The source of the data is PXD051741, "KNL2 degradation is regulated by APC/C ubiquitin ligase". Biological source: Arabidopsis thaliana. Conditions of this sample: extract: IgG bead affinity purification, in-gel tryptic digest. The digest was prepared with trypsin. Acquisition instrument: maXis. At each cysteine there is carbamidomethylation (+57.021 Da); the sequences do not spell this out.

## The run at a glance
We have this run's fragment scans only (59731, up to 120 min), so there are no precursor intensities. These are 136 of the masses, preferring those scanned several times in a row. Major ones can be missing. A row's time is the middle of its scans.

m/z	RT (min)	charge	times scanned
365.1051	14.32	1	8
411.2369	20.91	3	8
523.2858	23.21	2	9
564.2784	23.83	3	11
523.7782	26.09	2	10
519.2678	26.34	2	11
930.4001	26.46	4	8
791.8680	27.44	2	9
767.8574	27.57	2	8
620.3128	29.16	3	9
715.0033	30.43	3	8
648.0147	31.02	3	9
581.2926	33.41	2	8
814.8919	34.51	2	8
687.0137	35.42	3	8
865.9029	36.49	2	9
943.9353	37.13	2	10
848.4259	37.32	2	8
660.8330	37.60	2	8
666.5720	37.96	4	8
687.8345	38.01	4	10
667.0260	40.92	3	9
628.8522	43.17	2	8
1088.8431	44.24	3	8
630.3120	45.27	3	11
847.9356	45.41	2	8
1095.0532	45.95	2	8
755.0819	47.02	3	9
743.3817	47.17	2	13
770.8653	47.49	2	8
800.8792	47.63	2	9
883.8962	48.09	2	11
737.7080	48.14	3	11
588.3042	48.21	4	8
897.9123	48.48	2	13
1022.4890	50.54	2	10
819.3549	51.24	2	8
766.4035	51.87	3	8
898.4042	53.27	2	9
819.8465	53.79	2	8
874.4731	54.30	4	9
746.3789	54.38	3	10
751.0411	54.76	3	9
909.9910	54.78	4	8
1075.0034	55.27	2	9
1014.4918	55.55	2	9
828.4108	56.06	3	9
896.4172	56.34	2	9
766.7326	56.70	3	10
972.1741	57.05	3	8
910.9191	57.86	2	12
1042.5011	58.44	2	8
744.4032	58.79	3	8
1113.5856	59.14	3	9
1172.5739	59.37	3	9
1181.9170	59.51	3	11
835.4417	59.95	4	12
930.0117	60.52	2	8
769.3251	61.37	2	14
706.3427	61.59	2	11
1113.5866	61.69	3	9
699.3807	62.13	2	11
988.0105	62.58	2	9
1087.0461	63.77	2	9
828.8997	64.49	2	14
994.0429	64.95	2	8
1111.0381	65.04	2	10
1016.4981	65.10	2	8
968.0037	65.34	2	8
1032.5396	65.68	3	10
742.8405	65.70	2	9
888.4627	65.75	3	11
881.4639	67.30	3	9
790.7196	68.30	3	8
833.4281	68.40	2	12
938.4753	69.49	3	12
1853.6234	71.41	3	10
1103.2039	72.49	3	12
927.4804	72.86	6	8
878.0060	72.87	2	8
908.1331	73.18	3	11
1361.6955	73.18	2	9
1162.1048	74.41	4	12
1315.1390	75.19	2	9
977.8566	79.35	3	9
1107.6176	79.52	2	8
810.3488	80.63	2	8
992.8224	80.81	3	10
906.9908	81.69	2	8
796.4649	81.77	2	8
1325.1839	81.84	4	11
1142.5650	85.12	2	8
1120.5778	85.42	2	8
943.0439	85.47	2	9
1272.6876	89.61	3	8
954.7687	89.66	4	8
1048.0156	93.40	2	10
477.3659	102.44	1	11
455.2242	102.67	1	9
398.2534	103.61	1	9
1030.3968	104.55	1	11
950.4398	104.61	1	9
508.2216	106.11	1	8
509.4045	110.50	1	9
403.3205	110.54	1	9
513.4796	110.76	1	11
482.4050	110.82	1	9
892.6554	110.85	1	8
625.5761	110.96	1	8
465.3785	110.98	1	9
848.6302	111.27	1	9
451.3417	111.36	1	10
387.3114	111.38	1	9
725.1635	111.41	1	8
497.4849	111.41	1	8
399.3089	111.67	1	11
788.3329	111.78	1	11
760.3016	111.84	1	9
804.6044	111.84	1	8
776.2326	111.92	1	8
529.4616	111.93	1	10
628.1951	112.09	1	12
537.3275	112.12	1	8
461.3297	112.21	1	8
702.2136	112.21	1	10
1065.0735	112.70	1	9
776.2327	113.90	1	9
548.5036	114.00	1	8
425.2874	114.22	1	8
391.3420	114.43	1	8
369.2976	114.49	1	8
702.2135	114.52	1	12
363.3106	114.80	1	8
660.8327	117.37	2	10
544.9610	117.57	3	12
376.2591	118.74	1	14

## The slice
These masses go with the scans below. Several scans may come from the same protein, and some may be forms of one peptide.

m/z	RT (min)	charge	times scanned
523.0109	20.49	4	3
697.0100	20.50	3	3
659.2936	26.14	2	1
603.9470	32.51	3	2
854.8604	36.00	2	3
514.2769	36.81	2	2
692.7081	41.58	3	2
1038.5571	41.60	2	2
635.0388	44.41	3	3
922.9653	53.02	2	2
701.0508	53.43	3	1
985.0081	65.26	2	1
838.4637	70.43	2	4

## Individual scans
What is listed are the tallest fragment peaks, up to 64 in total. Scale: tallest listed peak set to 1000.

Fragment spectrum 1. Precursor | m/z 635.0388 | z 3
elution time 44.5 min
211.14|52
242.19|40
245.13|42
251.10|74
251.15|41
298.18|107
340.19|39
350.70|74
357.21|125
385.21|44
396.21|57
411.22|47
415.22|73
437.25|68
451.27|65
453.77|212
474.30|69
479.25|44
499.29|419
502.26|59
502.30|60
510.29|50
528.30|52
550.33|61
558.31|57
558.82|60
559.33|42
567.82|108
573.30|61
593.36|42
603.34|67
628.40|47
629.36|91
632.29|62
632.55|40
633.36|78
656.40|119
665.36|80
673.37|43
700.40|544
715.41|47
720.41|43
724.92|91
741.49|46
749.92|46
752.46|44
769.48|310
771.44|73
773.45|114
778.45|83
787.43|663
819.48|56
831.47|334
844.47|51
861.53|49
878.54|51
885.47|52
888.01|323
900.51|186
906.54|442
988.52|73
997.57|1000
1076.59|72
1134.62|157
Best match: KLDVTVLHPLSPEVISR
Posterior probability: 0.99
Assigned peaks:
  474.30 y(4)
  603.34 y(5)
  700.40 y(6)
  350.70 y(6)^2+
  787.43 y(7)
  900.51 y(8)
  997.57 y(9)
  499.29 y(9)^2+
  1134.62 y(10)
  567.82 y(10)^2+
  831.47 y(15)^2+
  888.01 y(16)^2+
  242.19 b(2)
  357.21 b(3)
  656.40 b(6)
  769.48 b(7)
  906.54 b(8)
  453.77 b(8)^2+
  502.30 b(9)^2+
  715.41 b(13)^2+
  245.13 y(2)-NH3
  385.21 y(7)-H2O^2+
  558.82 y(10)-H2O^2+
  340.19 b(3)-NH3
  752.46 b(7)-NH3
  550.33 b(10)-NH3^2+
  593.36 b(11)-H2O^2+
  741.49 a(7)
  878.54 a(8)
  629.36 precursor-NH3^3+
  211.14 internal PL
  251.15 internal LH
  298.18 internal PLS
  415.22 internal DVTV
  451.27 internal TVLH

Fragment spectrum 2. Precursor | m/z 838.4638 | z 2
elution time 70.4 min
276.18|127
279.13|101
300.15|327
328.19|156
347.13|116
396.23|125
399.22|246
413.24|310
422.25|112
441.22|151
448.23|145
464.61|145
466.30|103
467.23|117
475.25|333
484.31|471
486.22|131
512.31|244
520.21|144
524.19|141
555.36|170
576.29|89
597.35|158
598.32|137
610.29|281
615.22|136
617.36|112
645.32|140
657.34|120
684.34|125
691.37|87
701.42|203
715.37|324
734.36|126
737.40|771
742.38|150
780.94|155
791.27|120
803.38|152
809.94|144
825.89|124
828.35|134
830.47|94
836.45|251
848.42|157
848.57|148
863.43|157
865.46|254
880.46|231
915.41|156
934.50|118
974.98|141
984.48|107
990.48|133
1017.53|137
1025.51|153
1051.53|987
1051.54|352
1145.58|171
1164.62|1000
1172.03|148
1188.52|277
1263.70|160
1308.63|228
Best match: LADLVIWQPAFFGAK
Posterior probability: 0.90
Assigned peaks:
  737.40 y(7)
  865.46 y(8)
  1051.53 y(9)
  1164.62 y(10)
  1263.70 y(11)
  300.15 b(3)
  413.24 b(4)
  848.42 y(8)-NH3
  328.19 internal DLV
  399.22 internal ADLV

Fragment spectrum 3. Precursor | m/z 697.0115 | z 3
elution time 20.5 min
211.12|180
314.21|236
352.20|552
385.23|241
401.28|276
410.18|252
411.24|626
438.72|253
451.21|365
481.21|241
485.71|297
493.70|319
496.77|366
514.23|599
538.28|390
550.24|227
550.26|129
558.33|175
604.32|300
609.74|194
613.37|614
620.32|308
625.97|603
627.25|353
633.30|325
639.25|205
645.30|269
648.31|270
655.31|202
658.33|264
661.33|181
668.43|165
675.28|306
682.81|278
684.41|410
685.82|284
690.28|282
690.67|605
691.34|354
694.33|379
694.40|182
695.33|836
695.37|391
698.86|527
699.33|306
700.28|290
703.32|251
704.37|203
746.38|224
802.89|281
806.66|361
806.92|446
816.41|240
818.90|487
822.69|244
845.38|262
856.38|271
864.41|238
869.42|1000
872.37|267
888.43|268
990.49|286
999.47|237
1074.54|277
Best match: TIHTYHSEGAGGGHAPDIIR
Posterior probability: 0.90
Assigned peaks:
  401.28 y(3)
  613.37 y(5)
  684.41 y(6)
  411.24 y(7)^2+
  496.77 y(10)^2+
  818.90 y(16)^2+
  869.42 y(17)^2+
  352.20 b(3)
  703.32 b(14)^2+
  691.34 precursor-NH3^3+

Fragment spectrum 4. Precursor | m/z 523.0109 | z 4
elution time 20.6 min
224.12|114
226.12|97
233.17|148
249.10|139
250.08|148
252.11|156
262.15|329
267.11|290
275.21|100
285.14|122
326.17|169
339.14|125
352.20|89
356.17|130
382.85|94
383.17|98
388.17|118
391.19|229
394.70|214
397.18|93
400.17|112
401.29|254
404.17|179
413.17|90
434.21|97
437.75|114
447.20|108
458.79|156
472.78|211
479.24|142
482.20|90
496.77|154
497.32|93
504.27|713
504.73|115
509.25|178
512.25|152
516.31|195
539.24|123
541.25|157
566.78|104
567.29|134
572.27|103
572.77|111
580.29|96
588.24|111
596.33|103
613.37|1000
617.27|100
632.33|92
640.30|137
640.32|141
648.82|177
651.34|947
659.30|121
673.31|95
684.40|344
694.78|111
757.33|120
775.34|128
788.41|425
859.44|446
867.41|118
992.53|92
The same neutral mass as scan 3, in a different charge state and at about the same time. Shared peaks include that scan's b(3), y(3), y(5), y(6) and y(10)^2+.
Best match: TIHTYHSEGAGGGHAPDIIR
Posterior probability: 0.90
Assigned peaks:
  401.29 y(3)
  516.31 y(4)
  613.37 y(5)
  684.40 y(6)
  992.53 y(10)
  496.77 y(10)^2+
  352.20 b(3)
  596.33 y(5)-NH3
  504.73 b(9)-H2O^2+

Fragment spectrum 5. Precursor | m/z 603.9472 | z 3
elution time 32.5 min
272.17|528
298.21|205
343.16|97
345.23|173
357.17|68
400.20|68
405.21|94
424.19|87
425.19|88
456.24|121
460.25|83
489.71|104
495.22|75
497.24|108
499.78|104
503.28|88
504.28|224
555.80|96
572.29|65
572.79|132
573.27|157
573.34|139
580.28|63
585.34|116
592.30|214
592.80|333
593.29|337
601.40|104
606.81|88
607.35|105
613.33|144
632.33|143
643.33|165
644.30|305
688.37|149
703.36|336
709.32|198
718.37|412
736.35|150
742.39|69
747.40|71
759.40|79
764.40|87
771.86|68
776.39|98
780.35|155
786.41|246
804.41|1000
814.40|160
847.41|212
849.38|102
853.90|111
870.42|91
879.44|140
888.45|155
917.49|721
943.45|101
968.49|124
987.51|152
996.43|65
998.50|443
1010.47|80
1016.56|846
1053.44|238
Best match: HLEDVDASEGLAGEDPR
Posterior probability: 0.50
Could also be: HLEDVDASEGIAGEDPR (0.50)
Assigned peaks (best match):
  272.17 y(2)
  573.27 y(5)
  644.30 y(6)
  814.40 y(8)
  943.45 y(9)
  495.22 b(4)
  709.32 b(6)
  780.35 b(7)
  996.43 b(9)
  1053.44 b(10)
  849.38 b(8)-H2O
  425.19 b(8)-H2O^2+
  489.71 b(9)-H2O^2+

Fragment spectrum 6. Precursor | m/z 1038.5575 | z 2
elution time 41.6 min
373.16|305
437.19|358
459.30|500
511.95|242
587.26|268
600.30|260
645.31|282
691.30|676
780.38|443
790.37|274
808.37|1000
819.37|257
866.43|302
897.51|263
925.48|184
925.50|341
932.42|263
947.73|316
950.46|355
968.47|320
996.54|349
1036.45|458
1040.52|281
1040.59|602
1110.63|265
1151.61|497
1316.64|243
Best match: IDLIQENVAINQHEAIQK
Posterior probability: 0.60
Assigned peaks:
  459.30 y(4)
  1151.61 y(10)
  925.50 b(8)
  996.54 b(9)
  950.46 y(8)-NH3

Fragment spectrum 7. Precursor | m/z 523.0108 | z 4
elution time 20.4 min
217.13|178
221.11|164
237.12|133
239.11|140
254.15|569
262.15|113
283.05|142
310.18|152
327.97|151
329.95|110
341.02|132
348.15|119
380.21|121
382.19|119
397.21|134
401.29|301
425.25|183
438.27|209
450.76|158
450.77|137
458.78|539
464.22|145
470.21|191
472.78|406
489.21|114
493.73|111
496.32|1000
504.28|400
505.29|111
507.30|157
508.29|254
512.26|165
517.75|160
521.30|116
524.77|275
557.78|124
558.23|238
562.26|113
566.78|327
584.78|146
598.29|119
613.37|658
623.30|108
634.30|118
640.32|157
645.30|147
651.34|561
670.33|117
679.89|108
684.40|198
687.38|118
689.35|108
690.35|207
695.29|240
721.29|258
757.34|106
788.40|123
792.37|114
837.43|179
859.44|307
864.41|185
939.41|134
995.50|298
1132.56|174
The same precursor as scan 4 and at about the same time. Recurring here: scan 4's y(3), y(5) and y(6).
Best match: TIHTYHSEGAGGGHAPDIIR
Posterior probability: 0.60
Assigned peaks:
  401.29 y(3)
  613.37 y(5)
  684.40 y(6)
  598.29 b(5)-H2O

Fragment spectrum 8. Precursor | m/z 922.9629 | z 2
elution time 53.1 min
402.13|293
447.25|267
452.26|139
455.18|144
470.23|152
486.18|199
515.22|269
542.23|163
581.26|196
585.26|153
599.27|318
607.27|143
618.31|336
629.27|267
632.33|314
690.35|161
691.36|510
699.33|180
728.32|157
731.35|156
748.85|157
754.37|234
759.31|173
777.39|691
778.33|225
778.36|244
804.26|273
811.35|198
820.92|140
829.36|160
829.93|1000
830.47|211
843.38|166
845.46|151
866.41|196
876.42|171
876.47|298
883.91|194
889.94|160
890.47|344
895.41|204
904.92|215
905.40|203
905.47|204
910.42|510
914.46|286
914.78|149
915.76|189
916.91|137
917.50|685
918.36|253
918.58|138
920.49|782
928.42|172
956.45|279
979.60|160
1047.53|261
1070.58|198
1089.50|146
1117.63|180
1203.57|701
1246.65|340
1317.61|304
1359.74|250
Best match: ADPDSLETVSLVNEDIK
Posterior probability: 0.99
Assigned peaks:
  618.31 y(5)
  830.47 y(7)
  917.50 y(8)
  1117.63 y(10)
  1246.65 y(11)
  1359.74 y(12)
  829.93 y(15)^2+
  486.18 b(5)
  599.27 b(6)
  728.32 b(7)
  829.36 b(8)
  928.42 b(9)
  820.92 y(15)-H2O^2+
  581.26 b(6)-H2O
  811.35 b(8)-H2O
  910.42 b(9)-H2O
  914.46 precursor-NH3^2+

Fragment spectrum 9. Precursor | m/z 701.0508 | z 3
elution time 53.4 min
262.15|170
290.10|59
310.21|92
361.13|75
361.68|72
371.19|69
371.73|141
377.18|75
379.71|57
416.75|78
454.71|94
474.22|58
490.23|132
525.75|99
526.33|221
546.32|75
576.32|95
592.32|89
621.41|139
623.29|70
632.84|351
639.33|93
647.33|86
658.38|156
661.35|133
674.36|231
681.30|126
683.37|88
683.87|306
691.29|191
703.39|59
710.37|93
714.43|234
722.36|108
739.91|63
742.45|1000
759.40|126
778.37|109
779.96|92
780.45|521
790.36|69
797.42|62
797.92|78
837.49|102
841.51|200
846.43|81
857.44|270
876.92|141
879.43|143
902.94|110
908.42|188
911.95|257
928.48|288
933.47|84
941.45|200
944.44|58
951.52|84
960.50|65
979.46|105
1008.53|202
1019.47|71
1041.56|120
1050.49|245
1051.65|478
Best match: FIM[+15.9949]NTVADAAPIVPVSAQLK
Posterior probability: 0.90
Assigned peaks:
  546.32 y(5)
  742.45 y(7)
  371.73 y(7)^2+
  841.51 y(8)
  1051.65 y(10)
  526.33 y(10)^2+
  623.29 b(5)
  722.36 b(6)
  908.42 b(8)
  979.46 b(9)
  1050.49 b(10)
  310.21 internal PIV

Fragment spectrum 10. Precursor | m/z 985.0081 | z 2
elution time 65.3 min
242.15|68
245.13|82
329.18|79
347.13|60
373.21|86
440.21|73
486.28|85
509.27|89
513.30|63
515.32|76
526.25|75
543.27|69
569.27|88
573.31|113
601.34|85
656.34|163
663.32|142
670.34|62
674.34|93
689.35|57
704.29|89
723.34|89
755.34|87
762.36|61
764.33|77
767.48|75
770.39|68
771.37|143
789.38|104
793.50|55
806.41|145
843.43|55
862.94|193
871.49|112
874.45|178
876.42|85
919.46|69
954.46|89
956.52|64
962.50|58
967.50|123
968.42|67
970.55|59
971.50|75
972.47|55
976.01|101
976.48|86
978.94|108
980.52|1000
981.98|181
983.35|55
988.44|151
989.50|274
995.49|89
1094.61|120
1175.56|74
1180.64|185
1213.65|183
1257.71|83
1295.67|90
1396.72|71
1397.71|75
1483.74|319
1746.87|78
Best match: LMLQSTDSLPLNFGFTGK
Posterior probability: 0.99
Assigned peaks:
  509.27 y(5)
  656.34 y(6)
  770.39 y(7)
  980.52 y(9)
  1180.64 y(11)
  1295.67 y(12)
  1396.72 y(13)
  1483.74 y(14)
  806.41 y(15)^2+
  862.94 y(16)^2+
  245.13 b(2)
  486.28 b(4)
  573.31 b(5)
  674.34 b(6)
  789.38 b(7)
  876.42 b(8)
  989.50 b(9)
  962.50 y(9)-H2O
  919.46 y(17)-H2O^2+
  771.37 b(7)-H2O
  971.50 b(9)-H2O
  972.47 b(9)-NH3
  976.01 precursor-H2O^2+
  976.48 precursor-NH3^2+
  242.15 internal LQ
  1397.71 y(13) iso1

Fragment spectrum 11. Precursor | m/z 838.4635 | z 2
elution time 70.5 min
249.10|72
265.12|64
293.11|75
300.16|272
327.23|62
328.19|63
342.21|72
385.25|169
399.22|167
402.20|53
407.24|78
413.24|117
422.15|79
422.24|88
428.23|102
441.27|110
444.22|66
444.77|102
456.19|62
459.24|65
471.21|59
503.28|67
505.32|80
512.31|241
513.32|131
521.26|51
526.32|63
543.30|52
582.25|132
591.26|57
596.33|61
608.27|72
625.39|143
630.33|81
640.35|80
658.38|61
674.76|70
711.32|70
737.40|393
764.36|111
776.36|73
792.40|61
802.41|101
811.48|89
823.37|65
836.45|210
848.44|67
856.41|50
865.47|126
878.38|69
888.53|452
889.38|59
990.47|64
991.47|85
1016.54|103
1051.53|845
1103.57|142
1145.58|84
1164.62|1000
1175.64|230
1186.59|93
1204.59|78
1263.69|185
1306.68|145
The same precursor as scan 2 and at about the same time. The peaks in common include that scan's b(3), b(4), y(7), y(8), y(9), y(10) and y(11).
Best match: LADLVIWQPAFFGAK
Posterior probability: 0.99
Assigned peaks:
  422.24 y(4)
  640.35 y(6)
  737.40 y(7)
  865.47 y(8)
  1051.53 y(9)
  1164.62 y(10)
  1263.69 y(11)
  300.16 b(3)
  413.24 b(4)
  512.31 b(5)
  625.39 b(6)
  811.48 b(7)
  848.44 y(8)-NH3
  328.19 internal DLV
  399.22 internal ADLV
  428.23 internal IWQ
  441.27 internal DLVI

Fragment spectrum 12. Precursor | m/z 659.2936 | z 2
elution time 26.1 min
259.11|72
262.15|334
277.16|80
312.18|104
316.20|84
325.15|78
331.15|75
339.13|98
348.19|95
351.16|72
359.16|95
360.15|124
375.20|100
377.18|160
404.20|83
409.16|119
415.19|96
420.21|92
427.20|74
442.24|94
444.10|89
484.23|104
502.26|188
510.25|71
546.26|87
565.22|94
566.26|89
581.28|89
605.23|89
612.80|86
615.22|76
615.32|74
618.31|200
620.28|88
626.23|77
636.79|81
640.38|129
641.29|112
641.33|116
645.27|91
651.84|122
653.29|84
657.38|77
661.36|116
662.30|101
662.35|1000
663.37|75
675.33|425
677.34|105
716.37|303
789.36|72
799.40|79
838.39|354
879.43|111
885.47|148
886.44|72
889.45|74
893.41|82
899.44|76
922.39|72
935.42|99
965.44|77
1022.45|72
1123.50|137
Best match: YANMYGPTTGDK
Posterior probability: 0.90
Assigned peaks:
  420.21 y(4)
  618.31 y(6)
  675.33 y(7)
  838.39 y(8)
  626.23 b(5)-NH3

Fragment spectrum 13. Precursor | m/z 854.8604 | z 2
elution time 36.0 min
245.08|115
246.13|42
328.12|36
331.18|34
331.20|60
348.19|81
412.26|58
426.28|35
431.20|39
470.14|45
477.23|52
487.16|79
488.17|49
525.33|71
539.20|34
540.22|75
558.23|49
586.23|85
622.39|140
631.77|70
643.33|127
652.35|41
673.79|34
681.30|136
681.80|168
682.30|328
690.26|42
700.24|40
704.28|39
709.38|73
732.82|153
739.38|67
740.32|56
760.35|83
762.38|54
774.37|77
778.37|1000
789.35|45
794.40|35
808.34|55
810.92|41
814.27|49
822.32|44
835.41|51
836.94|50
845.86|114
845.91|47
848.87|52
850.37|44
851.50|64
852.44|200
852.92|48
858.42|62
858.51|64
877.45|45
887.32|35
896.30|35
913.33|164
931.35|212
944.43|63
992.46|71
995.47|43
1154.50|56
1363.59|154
Best match: EDTPNCDVPGFENSK
Posterior probability: 0.99
Assigned peaks:
  348.19 y(3)
  477.23 y(4)
  778.37 y(7)
  877.45 y(8)
  992.46 y(9)
  1363.59 y(12)
  682.30 y(12)^2+
  732.82 y(13)^2+
  245.08 b(2)
  931.35 b(8)
  673.79 y(12)-NH3^2+
  328.12 b(3)-H2O
  539.20 b(5)-H2O
  814.27 b(7)-H2O
  913.33 b(8)-H2O
  845.86 precursor-H2O^2+
  487.16 internal PNCD
  586.23 internal PNCDV

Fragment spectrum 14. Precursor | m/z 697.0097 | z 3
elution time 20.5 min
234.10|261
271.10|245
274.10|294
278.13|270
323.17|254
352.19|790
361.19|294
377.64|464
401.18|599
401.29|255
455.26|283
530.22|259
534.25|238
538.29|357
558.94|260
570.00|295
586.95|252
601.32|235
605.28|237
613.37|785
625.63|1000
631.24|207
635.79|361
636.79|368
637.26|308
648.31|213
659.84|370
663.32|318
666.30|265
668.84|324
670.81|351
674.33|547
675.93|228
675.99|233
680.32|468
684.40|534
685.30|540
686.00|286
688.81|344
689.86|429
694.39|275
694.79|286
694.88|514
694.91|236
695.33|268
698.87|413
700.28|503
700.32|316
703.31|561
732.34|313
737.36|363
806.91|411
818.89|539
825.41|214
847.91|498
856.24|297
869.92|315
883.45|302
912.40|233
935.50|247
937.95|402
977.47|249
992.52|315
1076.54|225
Same precursor as scan 3 and at about the same time. Shared peaks include that scan's b(3), b(14)^2+, y(3), y(5), y(6) and y(16)^2+.
Best match: TIHTYHSEGAGGGHAPDIIR
Posterior probability: 0.99
Assigned peaks:
  401.29 y(3)
  613.37 y(5)
  684.40 y(6)
  935.50 y(9)
  992.52 y(10)
  668.84 y(14)^2+
  737.36 y(15)^2+
  818.89 y(16)^2+
  937.95 y(18)^2+
  625.63 y(18)^3+
  352.19 b(3)
  703.31 b(14)^2+
  659.84 y(14)-H2O^2+
  274.10 internal SEG

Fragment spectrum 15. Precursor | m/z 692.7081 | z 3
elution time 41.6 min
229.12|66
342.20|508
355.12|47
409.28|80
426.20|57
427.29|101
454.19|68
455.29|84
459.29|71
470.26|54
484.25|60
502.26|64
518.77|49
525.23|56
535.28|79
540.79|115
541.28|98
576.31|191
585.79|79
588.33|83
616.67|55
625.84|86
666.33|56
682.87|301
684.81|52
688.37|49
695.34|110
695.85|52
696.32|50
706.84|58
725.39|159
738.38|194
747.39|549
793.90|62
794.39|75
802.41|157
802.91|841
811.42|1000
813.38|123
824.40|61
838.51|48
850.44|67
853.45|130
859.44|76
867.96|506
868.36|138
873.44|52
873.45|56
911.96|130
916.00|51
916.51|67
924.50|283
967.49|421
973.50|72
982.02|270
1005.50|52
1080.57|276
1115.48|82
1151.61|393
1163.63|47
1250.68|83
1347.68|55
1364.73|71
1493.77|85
Best match: IDLIQENVAINQHEAIQK
Posterior probability: 0.99
Assigned peaks:
  459.29 y(4)
  588.33 y(5)
  725.39 y(6)
  853.45 y(7)
  967.49 y(8)
  484.25 y(8)^2+
  1080.57 y(9)
  540.79 y(9)^2+
  1151.61 y(10)
  576.31 y(10)^2+
  1250.68 y(11)
  625.84 y(11)^2+
  1364.73 y(12)
  682.87 y(12)^2+
  1493.77 y(13)
  747.39 y(13)^2+
  811.42 y(14)^2+
  867.96 y(15)^2+
  924.50 y(16)^2+
  616.67 y(16)^3+
  982.02 y(17)^2+
  229.12 b(2)
  342.20 b(3)
  455.29 b(4)
  1347.68 y(12)-NH3
  738.38 y(13)-H2O^2+
  802.41 y(14)-H2O^2+
  802.91 y(14)-NH3^2+
  859.44 y(15)-NH3^2+
  973.50 y(17)-NH3^2+
  427.29 a(4)
  470.26 internal DLIQ

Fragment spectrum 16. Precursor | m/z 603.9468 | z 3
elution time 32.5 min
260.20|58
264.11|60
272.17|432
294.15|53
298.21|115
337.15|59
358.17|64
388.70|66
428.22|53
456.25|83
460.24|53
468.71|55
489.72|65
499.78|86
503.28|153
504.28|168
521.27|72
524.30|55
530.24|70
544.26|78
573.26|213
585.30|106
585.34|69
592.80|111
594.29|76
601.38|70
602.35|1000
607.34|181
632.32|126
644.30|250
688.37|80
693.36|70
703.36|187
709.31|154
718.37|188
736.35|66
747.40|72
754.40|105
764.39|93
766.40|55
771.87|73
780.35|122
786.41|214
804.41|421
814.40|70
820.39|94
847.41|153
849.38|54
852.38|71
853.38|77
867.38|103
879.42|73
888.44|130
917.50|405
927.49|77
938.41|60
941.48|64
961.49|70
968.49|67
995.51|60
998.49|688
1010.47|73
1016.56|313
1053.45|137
Best match: HLEDVDASEGLAGEDPR
Posterior probability: 0.50
Could also be: HLEDVDASEGIAGEDPR (0.50)
Assigned peaks (best match):
  272.17 y(2)
  573.26 y(5)
  644.30 y(6)
  814.40 y(8)
  594.29 b(5)
  709.31 b(6)
  780.35 b(7)
  867.38 b(8)
  1053.45 b(10)
  849.38 b(8)-H2O

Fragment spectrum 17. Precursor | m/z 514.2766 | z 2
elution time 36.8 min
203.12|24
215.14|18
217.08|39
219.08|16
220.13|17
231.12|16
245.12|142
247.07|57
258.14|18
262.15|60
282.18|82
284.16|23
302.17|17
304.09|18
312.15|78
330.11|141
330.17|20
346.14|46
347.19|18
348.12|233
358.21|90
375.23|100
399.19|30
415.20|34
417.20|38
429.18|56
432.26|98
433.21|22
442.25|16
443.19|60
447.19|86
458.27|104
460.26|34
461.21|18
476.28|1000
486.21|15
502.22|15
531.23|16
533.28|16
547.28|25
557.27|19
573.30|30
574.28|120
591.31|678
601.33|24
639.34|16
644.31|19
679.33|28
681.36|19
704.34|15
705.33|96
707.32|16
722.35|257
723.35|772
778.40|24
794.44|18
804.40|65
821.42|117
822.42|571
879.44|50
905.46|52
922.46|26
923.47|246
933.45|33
Best match: not identified

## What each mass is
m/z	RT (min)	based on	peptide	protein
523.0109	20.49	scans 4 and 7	TIHTYHSEGAGGGHAPDIIR	URE
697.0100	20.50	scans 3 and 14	TIHTYHSEGAGGGHAPDIIR	URE
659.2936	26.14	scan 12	YANMYGPTTGDK	URE
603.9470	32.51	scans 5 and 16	HLEDVDASEGLAGEDPR (I or L uncertain)	a variant or close relative of URE
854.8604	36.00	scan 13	EDTPNCDVPGFENSK	protein-synthesizing GTPase (A0A384KBB6)
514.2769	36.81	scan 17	unknown	-
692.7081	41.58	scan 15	IDLIQENVAINQHEAIQK	protein-synthesizing GTPase (A0A384KBB6)
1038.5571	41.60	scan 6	IDLIQENVAINQHEAIQK (uncertain)	protein-synthesizing GTPase (A0A384KBB6), if the peptide is right
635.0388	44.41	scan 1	KLDVTVLHPLSPEVISR	protein-synthesizing GTPase (A0A384KBB6)
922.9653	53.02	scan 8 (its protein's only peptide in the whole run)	ADPDSLETVSLVNEDIK	GRPD C-terminal domain-containing protein (A0A178W8A3) (rests on one peptide)
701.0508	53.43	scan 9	FIM[+15.9949]NTVADAAPIVPVSAQLK	protein-synthesizing GTPase (A0A384KBB6)
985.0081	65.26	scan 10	LMLQSTDSLPLNFGFTGK	URE
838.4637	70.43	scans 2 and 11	LADLVIWQPAFFGAK	URE

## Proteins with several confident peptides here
- Scans 1, 9, 13 and 15: 4 peptides of protein-synthesizing GTPase (At1g04170, A0A384KBB6). These scans cover residues 14-30, 102-116 and 185-222 of its 465 residues. Scan 6 may belong here too.
- Scans 2, 3, 4, 5, 10, 11, 12, 14 and 16: 5 peptides of Urease (URE, Q9SR52) or of its close relatives. Scan 7 may belong here too.